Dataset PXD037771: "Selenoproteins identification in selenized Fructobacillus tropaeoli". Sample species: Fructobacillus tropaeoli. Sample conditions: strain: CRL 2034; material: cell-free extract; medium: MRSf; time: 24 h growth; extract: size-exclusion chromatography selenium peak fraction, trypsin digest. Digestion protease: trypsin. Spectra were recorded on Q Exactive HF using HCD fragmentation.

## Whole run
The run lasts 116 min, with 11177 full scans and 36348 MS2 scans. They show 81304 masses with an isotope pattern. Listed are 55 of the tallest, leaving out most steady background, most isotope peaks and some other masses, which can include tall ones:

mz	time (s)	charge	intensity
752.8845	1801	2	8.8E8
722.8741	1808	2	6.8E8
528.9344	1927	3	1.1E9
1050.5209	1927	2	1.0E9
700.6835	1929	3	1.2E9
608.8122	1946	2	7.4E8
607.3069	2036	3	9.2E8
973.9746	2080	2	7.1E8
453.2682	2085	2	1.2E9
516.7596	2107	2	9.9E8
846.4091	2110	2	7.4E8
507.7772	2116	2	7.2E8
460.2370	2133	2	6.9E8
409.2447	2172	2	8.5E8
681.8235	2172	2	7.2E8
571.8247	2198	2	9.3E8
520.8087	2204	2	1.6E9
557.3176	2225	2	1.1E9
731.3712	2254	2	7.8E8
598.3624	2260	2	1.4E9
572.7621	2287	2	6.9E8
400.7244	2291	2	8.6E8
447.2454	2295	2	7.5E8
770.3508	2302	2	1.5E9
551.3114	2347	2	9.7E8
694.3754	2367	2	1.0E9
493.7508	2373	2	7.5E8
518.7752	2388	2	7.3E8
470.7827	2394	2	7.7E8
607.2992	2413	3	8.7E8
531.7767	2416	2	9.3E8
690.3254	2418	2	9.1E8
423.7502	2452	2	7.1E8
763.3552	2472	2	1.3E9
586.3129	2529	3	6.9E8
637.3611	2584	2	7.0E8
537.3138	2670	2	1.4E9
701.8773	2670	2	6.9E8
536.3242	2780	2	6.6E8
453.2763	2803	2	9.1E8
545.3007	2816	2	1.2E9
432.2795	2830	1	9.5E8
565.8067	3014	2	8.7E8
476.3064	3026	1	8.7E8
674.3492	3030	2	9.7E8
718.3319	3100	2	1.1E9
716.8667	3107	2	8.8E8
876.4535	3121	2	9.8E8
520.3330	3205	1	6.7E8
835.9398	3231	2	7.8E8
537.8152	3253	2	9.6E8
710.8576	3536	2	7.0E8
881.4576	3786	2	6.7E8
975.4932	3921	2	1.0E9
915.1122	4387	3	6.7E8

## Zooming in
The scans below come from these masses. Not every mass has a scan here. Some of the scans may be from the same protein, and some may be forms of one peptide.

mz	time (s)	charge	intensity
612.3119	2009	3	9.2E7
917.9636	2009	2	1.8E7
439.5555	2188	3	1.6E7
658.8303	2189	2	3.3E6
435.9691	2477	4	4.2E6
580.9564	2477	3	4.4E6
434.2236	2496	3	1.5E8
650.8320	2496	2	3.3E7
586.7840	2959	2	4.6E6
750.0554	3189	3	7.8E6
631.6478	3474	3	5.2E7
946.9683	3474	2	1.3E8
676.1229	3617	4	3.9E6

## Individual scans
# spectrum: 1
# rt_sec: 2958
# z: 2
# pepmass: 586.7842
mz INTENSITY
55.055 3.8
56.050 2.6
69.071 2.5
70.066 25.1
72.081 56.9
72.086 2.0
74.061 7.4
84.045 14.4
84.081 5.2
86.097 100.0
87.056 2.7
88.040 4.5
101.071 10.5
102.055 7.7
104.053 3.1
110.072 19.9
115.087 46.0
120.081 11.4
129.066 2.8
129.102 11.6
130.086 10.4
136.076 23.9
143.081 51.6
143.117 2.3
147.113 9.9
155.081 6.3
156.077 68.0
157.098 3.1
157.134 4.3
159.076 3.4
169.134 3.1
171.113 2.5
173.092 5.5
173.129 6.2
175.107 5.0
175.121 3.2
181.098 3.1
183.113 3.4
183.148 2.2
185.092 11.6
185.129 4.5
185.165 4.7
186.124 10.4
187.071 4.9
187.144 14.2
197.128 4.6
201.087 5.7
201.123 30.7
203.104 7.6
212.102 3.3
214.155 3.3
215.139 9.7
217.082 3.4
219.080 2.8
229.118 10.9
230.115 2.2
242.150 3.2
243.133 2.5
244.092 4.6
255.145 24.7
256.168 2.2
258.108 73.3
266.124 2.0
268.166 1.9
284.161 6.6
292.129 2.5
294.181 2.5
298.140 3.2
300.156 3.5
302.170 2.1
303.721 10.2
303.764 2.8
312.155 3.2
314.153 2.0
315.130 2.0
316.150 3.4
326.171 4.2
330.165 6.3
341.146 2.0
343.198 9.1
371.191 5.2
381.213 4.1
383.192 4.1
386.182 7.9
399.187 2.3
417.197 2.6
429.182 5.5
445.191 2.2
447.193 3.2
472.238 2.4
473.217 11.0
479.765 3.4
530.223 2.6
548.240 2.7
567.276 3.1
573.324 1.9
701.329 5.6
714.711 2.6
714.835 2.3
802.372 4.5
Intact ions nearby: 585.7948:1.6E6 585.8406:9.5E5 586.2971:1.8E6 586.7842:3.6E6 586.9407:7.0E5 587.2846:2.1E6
Sequence: AADLTDLSMVH [0.99]
Ions assigned: 86.097 imm(L/I) | 258.108 b3 | 156.077 y1 | 72.081 imm(V) | 143.081 b2 | 115.087 a2 | 201.123 int LS | 255.145 y2 | 110.072 imm(H) | 187.144 int LT-CO | 473.217 y4 | 229.118 int DL | 215.139 int LT | 343.198 a4 | 386.182 y3 | 74.061 imm(T) | 330.165 int DLT | 173.129 int LS-CO | 701.329 y6 | 371.191 b4 | 187.071 int AD | 197.128 int LT-H2O | 88.040 imm(D) | 802.372 y7 | 300.156 int ADL | 159.076 int AD-CO | 316.150 int DLS | 183.113 int LS-H2O | 217.082 int TD | 447.193 int DLSM | 312.155 int DLT-H2O | 298.140 int DLS-H2O | 104.053 imm(M) | 219.080 int SM | 417.197 int TDLS | 472.238 b5 | 445.191 int DLTD | 230.115 a3

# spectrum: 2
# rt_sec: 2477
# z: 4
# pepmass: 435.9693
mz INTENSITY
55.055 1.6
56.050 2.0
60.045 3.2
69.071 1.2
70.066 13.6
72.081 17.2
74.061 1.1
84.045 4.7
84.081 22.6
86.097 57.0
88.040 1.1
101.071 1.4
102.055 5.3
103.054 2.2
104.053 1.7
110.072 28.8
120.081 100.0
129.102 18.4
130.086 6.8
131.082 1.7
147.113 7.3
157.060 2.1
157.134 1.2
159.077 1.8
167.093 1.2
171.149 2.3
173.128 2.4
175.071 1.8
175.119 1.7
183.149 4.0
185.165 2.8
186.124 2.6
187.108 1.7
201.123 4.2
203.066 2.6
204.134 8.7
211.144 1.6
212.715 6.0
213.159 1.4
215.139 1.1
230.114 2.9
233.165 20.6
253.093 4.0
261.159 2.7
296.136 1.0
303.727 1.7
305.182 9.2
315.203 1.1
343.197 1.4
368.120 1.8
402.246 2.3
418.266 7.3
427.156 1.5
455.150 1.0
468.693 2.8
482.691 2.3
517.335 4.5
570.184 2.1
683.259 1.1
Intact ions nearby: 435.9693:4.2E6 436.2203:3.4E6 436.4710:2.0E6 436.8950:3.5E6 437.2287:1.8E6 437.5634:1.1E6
Sequence: FLSDDHDLSGHVLTGK [0.90]
Ions assigned: 120.081 imm(F) | 86.097 imm(L/I) | 110.072 imm(H) | 84.081 imm(K-NH3) | 233.165 a2 | 129.102 y1-H2O | 72.081 imm(V) | 305.182 y3 | 204.134 y2 | 418.266 y4 | 147.113 y1 | 130.086 y1-NH3 | 517.335 y5 | 201.123 y4-NH3++ | 253.093 int DH | 60.045 imm(S) | 185.165 int VL-CO | 261.159 b2 | 186.124 y2-H2O | 203.066 int SD | 159.077 int TG | 368.120 int DDH | 175.071 int SD-CO | 187.108 y2-NH3 | 131.082 int TG-CO | 213.159 int VL | 74.061 y1++ | 88.040 imm(D) | 215.139 int LT | 455.150 int SDDH

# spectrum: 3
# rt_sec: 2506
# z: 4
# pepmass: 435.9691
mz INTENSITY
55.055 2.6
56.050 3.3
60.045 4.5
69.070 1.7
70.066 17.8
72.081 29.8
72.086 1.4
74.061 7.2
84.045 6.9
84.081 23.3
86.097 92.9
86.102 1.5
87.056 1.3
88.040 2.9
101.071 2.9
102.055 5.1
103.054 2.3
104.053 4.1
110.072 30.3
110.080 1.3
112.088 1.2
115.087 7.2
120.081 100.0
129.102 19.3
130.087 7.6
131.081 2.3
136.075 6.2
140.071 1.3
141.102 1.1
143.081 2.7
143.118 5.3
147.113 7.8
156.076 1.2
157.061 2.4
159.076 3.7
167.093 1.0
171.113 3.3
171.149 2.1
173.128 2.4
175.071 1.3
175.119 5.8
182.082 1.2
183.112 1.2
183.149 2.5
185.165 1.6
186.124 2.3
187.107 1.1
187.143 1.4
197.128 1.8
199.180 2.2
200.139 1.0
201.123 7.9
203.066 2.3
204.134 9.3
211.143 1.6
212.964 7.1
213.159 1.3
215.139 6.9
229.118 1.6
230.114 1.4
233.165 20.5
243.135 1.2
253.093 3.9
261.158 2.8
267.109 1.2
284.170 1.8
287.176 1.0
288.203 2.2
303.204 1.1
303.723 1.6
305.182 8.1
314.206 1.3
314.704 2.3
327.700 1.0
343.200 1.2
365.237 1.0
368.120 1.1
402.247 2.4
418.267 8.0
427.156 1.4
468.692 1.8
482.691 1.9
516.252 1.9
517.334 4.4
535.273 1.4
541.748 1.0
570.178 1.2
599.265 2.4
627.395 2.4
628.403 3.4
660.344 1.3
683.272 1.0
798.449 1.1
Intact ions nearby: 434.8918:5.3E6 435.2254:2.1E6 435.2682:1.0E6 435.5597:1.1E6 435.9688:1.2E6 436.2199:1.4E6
The same precursor as scan 2 and at about the same time. The peaks in common include that scan's b2, y1, y1++, y2, y3, y4 and y5.
Sequence: FLSDDHDLSGHVLTGK [0.95]
Ions assigned: 120.081 imm(F) | 86.097 imm(L/I) | 110.072 imm(H) | 72.081 imm(V) | 84.081 imm(K-NH3) | 233.165 a2 | 129.102 y1-H2O | 204.134 y2 | 305.182 y3 | 418.267 y4 | 201.123 y4-NH3++ | 147.113 y1 | 130.087 y1-NH3 | 74.061 y1++ | 215.139 int LT | 60.045 imm(S) | 517.334 y5 | 253.093 int DH | 159.076 int TG | 88.040 imm(D) | 261.158 b2 | 131.081 int TG-CO | 203.066 int SD | 186.124 y2-H2O | 197.128 int LT-H2O | 185.165 int VL-CO | 229.118 int DL | 187.143 int LT-CO | 213.159 int VL | 175.071 int SD-CO | 314.206 int VLT | 798.449 y8 | 368.120 int DDH | 187.107 y2-NH3 | 327.700 y6++

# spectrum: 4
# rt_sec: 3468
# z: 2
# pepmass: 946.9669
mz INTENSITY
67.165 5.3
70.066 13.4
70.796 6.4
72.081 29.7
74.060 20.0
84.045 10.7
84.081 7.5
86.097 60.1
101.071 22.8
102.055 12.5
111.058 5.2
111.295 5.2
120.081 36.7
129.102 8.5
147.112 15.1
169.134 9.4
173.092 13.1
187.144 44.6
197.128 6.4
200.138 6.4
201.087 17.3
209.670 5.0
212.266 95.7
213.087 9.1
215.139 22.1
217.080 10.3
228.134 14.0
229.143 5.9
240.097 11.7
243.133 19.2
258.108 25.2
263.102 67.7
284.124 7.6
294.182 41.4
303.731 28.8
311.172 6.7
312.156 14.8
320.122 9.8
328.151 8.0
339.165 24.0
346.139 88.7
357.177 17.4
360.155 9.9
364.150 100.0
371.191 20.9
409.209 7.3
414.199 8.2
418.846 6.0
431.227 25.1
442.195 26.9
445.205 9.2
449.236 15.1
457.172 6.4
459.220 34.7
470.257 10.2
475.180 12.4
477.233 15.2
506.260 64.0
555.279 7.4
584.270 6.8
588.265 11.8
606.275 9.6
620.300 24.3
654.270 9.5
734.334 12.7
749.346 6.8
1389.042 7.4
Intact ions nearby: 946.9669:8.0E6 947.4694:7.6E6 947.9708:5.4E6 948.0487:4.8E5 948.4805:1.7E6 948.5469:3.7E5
Sequence: FDTIEQVLPTENPDFK [0.99]
Ions assigned: 364.150 b3 | 346.139 b3-H2O | 263.102 b2 | 506.260 y4 | 86.097 imm(L/I) | 187.144 int TI-CO | 294.182 y2 | 120.081 imm(F) | 459.220 b4-H2O | 72.081 imm(V) | 442.195 int PTEN | 258.108 int EQ | 620.300 y5 | 339.165 int EQV-H2O | 101.071 imm(Q) | 215.139 int TI | 371.191 int IEQ | 74.060 imm(T) | 243.133 int IE | 357.177 int EQV | 477.233 b4 | 449.236 a4 | 147.112 y1 | 228.134 int QV | 70.066 imm(P) | 734.334 b6 | 102.055 imm(E) | 588.265 b5-H2O | 240.097 int EQ-H2O | 84.045 imm(E-H2O) | 217.080 int DT | 470.257 int IEQV | 360.155 int PDF | 606.275 b5 | 654.270 int PTENPD | 213.087 int PD | 129.102 y1-H2O | 328.151 int PTE | 84.081 imm(K-NH3) | 409.209 y3 | 749.346 y6 | 197.128 int TI-H2O | 200.138 int QV-CO

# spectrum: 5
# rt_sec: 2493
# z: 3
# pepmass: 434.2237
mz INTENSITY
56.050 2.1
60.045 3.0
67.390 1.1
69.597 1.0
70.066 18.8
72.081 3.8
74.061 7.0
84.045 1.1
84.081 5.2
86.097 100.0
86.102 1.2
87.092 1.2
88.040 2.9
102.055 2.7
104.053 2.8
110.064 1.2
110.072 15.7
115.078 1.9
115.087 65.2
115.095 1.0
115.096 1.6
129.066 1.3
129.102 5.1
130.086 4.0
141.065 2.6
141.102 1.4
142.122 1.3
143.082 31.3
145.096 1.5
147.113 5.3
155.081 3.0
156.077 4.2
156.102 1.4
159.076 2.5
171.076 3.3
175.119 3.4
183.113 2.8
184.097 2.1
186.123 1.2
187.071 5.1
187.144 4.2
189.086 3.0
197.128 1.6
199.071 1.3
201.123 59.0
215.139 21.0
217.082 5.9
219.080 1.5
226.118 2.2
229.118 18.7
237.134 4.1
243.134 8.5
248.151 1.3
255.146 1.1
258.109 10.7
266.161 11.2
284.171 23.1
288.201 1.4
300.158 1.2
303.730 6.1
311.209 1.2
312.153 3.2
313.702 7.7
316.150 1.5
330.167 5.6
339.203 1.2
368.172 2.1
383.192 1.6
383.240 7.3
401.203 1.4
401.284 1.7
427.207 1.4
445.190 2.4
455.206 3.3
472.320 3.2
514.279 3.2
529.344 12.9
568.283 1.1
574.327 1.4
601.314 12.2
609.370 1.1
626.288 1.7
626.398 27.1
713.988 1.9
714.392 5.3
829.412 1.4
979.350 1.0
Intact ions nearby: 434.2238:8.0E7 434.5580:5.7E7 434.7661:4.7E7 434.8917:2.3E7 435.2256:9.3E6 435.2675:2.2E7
Relative to scan 1, the neutral mass is about 128.10 Da heavier. Shared peaks include that scan's b2 and b3. Shifted by that mass: scan 1's y1 to 284.171 (y2 here), y2 to 383.240 (y3 here), y3 to 514.279 (y4 here), y4 to 601.314 (y5 here), y6 to 829.412 (y7 here).
Sequence: AADLTDLSMVHK [0.99]
Ions assigned: 86.097 imm(L/I) | 115.087 a2 | 201.123 int LS | 143.082 b2 | 284.171 y2 | 215.139 int LT | 229.118 int DL | 110.072 imm(H) | 601.314 y5 | 266.161 y2-H2O | 258.109 b3 | 383.240 y3 | 74.061 y1++ | 217.082 int TD | 330.167 int DLT | 714.392 y6 | 147.113 y1 | 84.081 imm(K-NH3) | 129.102 y1-H2O | 187.071 int AD | 187.144 int LT-CO | 237.134 int VH | 130.086 y1-NH3 | 72.081 imm(V) | 455.206 int SMVH | 514.279 y4 | 312.153 int DLT-H2O | 60.045 imm(S) | 189.086 int TD-CO | 88.040 imm(D) | 183.113 int LS-H2O | 104.053 imm(M) | 159.076 int AD-CO | 445.190 int DLTD | 368.172 int MVH | 197.128 int LT-H2O | 316.150 int DLS | 219.080 int SM | 829.412 y7 | 401.203 int ADLT | 199.071 int TD-H2O | 300.158 int ADL

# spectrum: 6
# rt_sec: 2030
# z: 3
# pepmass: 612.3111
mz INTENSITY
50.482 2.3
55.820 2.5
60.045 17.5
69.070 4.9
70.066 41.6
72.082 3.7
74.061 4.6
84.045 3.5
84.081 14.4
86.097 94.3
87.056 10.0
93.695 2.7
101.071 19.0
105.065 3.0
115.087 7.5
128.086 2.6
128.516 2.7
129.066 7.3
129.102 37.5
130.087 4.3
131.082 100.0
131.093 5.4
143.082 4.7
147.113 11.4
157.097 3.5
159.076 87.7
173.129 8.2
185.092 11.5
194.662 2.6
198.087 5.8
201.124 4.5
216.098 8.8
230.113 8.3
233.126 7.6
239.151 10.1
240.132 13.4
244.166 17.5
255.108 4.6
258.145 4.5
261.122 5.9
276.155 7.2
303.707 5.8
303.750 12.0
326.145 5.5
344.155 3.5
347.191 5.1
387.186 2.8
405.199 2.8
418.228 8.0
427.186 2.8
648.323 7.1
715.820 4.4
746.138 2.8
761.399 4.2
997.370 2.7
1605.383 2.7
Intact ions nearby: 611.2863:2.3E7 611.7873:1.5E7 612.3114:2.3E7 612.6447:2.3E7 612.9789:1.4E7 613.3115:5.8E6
Sequence: SAAGSQKPYPSLTEAAEK [0.90]
Ions assigned: 131.082 a2 | 86.097 imm(L/I) | 159.076 b2 | 70.066 imm(P) | 129.102 y1-H2O | 101.071 imm(Q) | 60.045 a1 | 84.081 imm(K-NH3) | 185.092 int PS | 147.113 y1 | 216.098 int SQ | 230.113 b3 | 173.129 int SL-CO | 418.228 y4 | 233.126 int PY-CO | 115.087 int AA-CO | 129.066 int AG | 276.155 y2 | 648.323 y6 | 261.122 int PY | 198.087 int SQ-H2O | 347.191 y3 | 143.082 int AA | 74.061 y1++ | 258.145 y2-H2O | 201.124 int SL | 130.087 y1-NH3 | 761.399 y7 | 84.045 imm(E-H2O) | 157.097 int PS-CO | 344.155 int AGSQ

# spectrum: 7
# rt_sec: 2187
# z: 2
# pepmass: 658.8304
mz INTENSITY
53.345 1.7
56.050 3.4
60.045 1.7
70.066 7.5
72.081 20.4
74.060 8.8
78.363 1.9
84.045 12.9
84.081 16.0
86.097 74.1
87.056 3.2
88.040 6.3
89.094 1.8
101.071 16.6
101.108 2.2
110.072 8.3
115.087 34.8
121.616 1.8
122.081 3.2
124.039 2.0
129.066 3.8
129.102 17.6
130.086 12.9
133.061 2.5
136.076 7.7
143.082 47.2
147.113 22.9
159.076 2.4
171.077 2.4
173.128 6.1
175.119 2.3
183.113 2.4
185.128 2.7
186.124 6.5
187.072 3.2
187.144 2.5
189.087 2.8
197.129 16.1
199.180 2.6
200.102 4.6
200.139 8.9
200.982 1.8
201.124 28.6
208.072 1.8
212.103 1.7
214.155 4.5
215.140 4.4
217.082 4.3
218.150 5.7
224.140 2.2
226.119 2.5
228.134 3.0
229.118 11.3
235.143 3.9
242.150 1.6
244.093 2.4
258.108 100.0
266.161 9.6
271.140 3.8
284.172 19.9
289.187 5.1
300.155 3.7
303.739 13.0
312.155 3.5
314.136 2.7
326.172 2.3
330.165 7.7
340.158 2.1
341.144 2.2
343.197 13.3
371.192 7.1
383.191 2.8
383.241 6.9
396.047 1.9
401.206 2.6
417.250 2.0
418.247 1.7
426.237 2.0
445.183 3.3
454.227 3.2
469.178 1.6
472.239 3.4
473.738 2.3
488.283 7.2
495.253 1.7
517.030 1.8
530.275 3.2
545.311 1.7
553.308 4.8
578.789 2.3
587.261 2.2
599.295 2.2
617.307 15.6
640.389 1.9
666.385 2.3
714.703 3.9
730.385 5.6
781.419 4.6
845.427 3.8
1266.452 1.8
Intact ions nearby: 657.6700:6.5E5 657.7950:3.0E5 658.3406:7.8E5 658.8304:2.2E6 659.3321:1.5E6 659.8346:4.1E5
Against scan 5, the neutral mass is about 16.00 Da heavier. Recurring here: scan 5's b2, b3, y1, y2 and y3. Shifted by that mass: that scan's y4 to 530.275, y5 to 617.307, y6 to 730.385.
Sequence: AADLTDLSM[+15.9949]VHK [0.99]
Ions assigned: 258.108 b3 | 86.097 imm(L/I) | 143.082 b2 | 115.087 a2 | 201.124 int LS | 147.113 y1 | 72.081 imm(V) | 284.172 y2 | 129.102 y1-H2O | 197.129 int LT-H2O | 84.081 imm(K-NH3) | 617.307 y5 | 343.197 a4 | 130.086 y1-NH3 | 229.118 int DL | 266.161 y2-H2O | 74.060 imm(T) | 110.072 imm(H) | 330.165 int DLT | 371.192 b4 | 383.241 y3 | 88.040 imm(D) | 173.128 int LS-CO | 730.385 y6 | 553.308 y5-CH4SO | 781.419 y7-CH4SO | 215.140 int LT | 217.082 int TD | 300.155 int ADL | 312.155 int DLT-H2O | 472.239 b5 | 530.275 y4 | 187.072 int AD | 454.227 b5-H2O | 189.087 int TD-CO | 401.206 int ADLT | 187.144 int LT-CO | 183.113 int LS-H2O | 159.076 int AD-CO | 578.789 y10-H2O++ | 473.738 y8++ | 599.295 y5-H2O | 587.261 b6 | 101.108 imm(K) | 60.045 imm(S)

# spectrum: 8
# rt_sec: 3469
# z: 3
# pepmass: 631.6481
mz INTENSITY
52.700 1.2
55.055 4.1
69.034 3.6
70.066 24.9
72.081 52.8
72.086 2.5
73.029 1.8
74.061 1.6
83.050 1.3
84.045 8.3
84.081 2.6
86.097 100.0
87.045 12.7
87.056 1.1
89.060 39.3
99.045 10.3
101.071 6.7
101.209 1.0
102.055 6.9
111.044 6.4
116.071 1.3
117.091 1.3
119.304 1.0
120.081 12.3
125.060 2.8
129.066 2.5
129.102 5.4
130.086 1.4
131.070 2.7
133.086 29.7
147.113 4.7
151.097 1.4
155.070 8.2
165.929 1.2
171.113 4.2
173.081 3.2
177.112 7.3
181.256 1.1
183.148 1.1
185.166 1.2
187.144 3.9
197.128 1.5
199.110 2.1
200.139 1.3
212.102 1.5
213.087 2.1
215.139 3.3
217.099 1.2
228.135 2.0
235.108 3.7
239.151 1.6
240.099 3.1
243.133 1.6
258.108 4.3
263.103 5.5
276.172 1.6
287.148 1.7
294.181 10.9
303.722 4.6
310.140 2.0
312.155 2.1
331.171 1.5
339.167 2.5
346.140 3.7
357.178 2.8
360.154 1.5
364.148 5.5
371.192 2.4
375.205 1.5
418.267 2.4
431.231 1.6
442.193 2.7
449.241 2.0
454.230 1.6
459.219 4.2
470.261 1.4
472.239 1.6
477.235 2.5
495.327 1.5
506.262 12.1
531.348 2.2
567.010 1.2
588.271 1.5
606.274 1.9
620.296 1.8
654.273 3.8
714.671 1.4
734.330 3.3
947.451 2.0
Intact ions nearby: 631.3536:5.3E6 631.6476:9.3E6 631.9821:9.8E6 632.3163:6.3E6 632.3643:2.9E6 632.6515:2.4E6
The same neutral mass as scan 4, at another charge and at about the same time. The peaks in common include scan 4's b3, b4, b5, b6, y1, y2, y4 and y5.
Sequence: FDTIEQVLPTENPDFK [0.99]
Ions assigned: 86.097 imm(L/I) | 72.081 imm(V) | 70.066 imm(P) | 120.081 imm(F) | 506.262 y4 | 294.181 y2 | 84.045 imm(E-H2O) | 102.055 imm(E) | 101.071 imm(Q) | 364.148 b3 | 263.103 b2 | 129.102 y1-H2O | 147.113 y1 | 258.108 int EQ | 459.219 b4-H2O | 171.113 int PT-CO | 187.144 int TI-CO | 654.273 int PTENPD | 346.140 b3-H2O | 235.108 a2 | 734.330 b6 | 215.139 int TI | 240.099 int EQ-H2O | 357.178 int EQV | 442.193 int PTEN | 84.081 imm(K-NH3) | 339.167 int EQV-H2O | 477.235 b4 | 371.192 int IEQ | 199.110 int PT | 213.087 int PD | 947.451 y8 | 228.135 int QV | 449.241 a4 | 606.274 b5 | 620.296 y5 | 74.061 y1++ | 276.172 y2-H2O | 472.239 int TIEQ | 243.133 int IE | 360.154 int PDF | 212.102 int NP | 197.128 int TI-H2O | 588.271 b5-H2O | 130.086 y1-NH3 | 470.261 int IEQV | 200.139 int QV-CO | 87.056 imm(N)

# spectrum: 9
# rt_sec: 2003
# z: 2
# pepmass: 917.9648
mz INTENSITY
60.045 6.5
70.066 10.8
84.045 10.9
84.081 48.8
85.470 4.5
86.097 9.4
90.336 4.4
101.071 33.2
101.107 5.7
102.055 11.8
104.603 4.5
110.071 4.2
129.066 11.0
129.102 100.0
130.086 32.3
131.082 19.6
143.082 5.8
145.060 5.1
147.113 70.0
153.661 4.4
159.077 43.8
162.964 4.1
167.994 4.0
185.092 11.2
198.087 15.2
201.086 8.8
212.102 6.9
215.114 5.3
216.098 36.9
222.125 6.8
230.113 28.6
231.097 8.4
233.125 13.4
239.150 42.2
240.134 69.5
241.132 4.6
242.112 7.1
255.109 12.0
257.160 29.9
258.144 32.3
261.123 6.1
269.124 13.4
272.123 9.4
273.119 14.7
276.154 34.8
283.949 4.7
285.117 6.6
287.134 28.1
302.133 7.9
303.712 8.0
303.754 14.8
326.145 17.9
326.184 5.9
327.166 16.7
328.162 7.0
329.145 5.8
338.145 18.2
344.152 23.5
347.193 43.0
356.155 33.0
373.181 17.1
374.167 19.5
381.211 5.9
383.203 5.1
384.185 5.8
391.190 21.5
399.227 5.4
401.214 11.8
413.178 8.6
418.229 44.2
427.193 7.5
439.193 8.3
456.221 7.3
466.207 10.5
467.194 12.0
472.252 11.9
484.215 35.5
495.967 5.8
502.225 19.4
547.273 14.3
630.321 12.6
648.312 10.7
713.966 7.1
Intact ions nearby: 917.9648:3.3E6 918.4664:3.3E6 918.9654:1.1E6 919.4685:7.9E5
Same neutral mass as scan 6, in a different charge state and at about the same time. The peaks in common include that scan's b2, b3, y1, y2, y3, y4 and y6.
Sequence: SAAGSQKPYPSLTEAAEK [0.99]
Ions assigned: 129.102 y1-H2O | 147.113 y1 | 84.081 imm(K-NH3) | 418.229 y4 | 159.077 b2 | 347.193 y3 | 216.098 int SQ | 484.215 b6-H2O | 276.154 y2 | 101.071 imm(Q) | 356.155 b5-H2O | 130.086 y1-NH3 | 258.144 y2-H2O | 257.160 int QK | 230.113 b3 | 287.134 b4 | 131.082 a2 | 374.167 b5 | 502.225 b6 | 198.087 int SQ-H2O | 273.119 int GSQ | 547.273 y5 | 269.124 b4-H2O | 630.321 b7 | 255.109 int GSQ-H2O | 401.214 int GSQK | 102.055 imm(E) | 185.092 int PS | 129.066 int AG | 84.045 imm(E-H2O) | 70.066 imm(P) | 648.312 y6 | 86.097 imm(L/I) | 272.123 int EAA | 201.086 int EA | 231.097 int TE | 302.133 int TEA | 212.102 b3-H2O | 60.045 a1 | 261.123 int PY | 143.082 int AA | 101.107 imm(K) | 145.060 int GS

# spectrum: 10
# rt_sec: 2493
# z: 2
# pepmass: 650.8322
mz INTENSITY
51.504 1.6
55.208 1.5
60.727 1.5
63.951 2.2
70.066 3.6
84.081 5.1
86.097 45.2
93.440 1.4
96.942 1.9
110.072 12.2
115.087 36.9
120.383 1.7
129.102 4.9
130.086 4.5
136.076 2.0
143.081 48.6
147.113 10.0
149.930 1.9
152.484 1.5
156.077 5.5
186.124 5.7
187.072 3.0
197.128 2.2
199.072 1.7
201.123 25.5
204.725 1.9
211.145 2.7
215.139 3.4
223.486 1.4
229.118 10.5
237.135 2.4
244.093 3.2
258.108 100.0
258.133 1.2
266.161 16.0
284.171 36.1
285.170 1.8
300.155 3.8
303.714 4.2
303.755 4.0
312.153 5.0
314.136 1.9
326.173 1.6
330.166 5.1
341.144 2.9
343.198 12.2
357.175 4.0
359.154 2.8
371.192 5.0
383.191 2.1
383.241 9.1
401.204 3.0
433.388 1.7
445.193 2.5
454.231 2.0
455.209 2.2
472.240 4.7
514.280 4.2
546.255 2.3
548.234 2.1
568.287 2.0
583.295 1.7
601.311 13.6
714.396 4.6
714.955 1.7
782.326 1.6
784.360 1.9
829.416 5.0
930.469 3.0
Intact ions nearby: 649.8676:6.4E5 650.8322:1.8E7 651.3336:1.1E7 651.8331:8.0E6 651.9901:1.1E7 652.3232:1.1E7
Same neutral mass as scan 5, in a different charge state and at about the same time. Recurring here: that scan's b3, y1, y2, y3, y4, y5, y6 and y7.
Sequence: AADLTDLSMVHK [0.99]
Ions assigned: 258.108 b3 | 143.081 b2 | 86.097 imm(L/I) | 115.087 a2 | 284.171 y2 | 201.123 int LS | 266.161 y2-H2O | 601.311 y5 | 110.072 imm(H) | 343.198 a4 | 229.118 int DL | 147.113 y1 | 383.241 y3 | 84.081 imm(K-NH3) | 330.166 int DLT | 312.153 int DLT-H2O | 371.192 b4 | 829.416 y7 | 129.102 y1-H2O | 472.240 b5 | 714.396 y6 | 130.086 y1-NH3 | 514.280 y4 | 300.155 int ADL | 215.139 int LT | 187.072 int AD | 401.204 int ADLT | 930.469 y8 | 445.193 int DLTD | 237.135 int VH | 197.128 int LT-H2O | 455.209 int SMVH | 454.231 b5-H2O

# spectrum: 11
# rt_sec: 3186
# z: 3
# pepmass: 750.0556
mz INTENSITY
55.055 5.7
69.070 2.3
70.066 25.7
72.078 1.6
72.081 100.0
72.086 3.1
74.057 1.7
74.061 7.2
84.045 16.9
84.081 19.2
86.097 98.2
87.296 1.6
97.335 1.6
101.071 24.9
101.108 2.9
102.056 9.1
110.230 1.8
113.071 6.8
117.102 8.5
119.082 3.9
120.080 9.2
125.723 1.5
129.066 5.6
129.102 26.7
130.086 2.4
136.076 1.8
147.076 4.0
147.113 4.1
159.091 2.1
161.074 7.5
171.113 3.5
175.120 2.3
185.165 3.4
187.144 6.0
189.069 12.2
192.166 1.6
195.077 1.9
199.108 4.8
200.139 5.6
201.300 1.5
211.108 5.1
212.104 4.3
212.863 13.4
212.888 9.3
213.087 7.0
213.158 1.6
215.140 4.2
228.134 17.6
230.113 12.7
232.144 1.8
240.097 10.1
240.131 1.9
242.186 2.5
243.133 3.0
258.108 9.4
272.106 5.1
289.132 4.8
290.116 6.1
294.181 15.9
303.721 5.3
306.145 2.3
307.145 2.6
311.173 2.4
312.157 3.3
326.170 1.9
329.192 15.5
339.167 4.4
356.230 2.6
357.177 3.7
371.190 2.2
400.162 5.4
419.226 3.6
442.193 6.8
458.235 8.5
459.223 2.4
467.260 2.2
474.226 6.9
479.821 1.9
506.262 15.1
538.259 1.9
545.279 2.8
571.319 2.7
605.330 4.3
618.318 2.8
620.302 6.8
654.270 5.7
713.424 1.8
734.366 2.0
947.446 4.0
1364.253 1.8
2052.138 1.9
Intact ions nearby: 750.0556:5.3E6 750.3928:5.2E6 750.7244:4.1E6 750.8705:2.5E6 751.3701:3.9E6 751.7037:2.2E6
Against scan 8, the neutral mass is about 355.22 Da heavier. Shared peaks include that scan's y1, y1++, y2, y4, y5 and y8. Shifted by that mass: scan 8's b2 to 618.318 (b5 here).
Sequence: VQKFDTIEQVLPTENPDFK [0.99]
Ions assigned: 72.081 imm(V) | 86.097 imm(L/I) | 129.102 y1-H2O | 70.066 imm(P) | 101.071 imm(Q) | 84.081 imm(K-NH3) | 228.134 b2 | 84.045 imm(E-H2O) | 294.181 y2 | 506.262 y4 | 230.113 int EQ-CO | 240.097 int EQ-H2O | 258.108 int EQ | 120.080 imm(F) | 102.056 imm(E) | 74.061 y1++ | 213.087 int PD | 474.226 y8++ | 620.302 y5 | 442.193 int PTEN | 187.144 int TI-CO | 654.270 int PTENPD | 200.139 a2 | 211.108 b2-NH3 | 199.108 int PT | 339.167 int EQV-H2O | 212.104 int NP | 215.140 int TI | 147.113 y1 | 947.446 y8 | 357.177 int EQV | 171.113 int PT-CO | 185.165 int VL-CO | 243.133 int IE | 101.108 imm(K) | 618.318 b5 | 545.279 b9++ | 356.230 b3 | 130.086 y1-NH3 | 371.190 int IEQ | 213.158 int VL

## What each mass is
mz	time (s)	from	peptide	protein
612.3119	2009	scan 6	SAAGSQKPYPSLTEAAEK	Alpha-acetolactate decarboxylase (A0ABN9YLV9)
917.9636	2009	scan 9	SAAGSQKPYPSLTEAAEK	Alpha-acetolactate decarboxylase (A0ABN9YLV9)
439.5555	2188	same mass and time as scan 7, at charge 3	AADLTDLSM[+15.9949]VHK	Alpha-acetolactate decarboxylase (A0ABN9YLV9)
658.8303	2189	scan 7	AADLTDLSM[+15.9949]VHK	Alpha-acetolactate decarboxylase (A0ABN9YLV9)
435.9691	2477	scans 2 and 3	FLSDDHDLSGHVLTGK	Alpha-acetolactate decarboxylase (A0ABN9YLV9)
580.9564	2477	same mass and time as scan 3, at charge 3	FLSDDHDLSGHVLTGK	Alpha-acetolactate decarboxylase (A0ABN9YLV9)
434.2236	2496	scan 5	AADLTDLSMVHK	Alpha-acetolactate decarboxylase (A0ABN9YLV9)
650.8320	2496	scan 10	AADLTDLSMVHK	Alpha-acetolactate decarboxylase (A0ABN9YLV9)
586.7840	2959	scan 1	AADLTDLSMVH	Alpha-acetolactate decarboxylase (A0ABN9YLV9)
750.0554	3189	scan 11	VQKFDTIEQVLPTENPDFK	Alpha-acetolactate decarboxylase (A0ABN9YLV9)
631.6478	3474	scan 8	FDTIEQVLPTENPDFK	Alpha-acetolactate decarboxylase (A0ABN9YLV9)
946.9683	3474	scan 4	FDTIEQVLPTENPDFK	Alpha-acetolactate decarboxylase (A0ABN9YLV9)
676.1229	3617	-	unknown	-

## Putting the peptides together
- Scans 1, 2, 3, 4, 5, 6, 7, 8, 9, 10 and 11: 6 peptides of Alpha-acetolactate decarboxylase (R53137_KAKDMLNK_00381, A0ABN9YLV9). These scans cover residues 126-143, 177-192 and 200-230 of its 236 residues.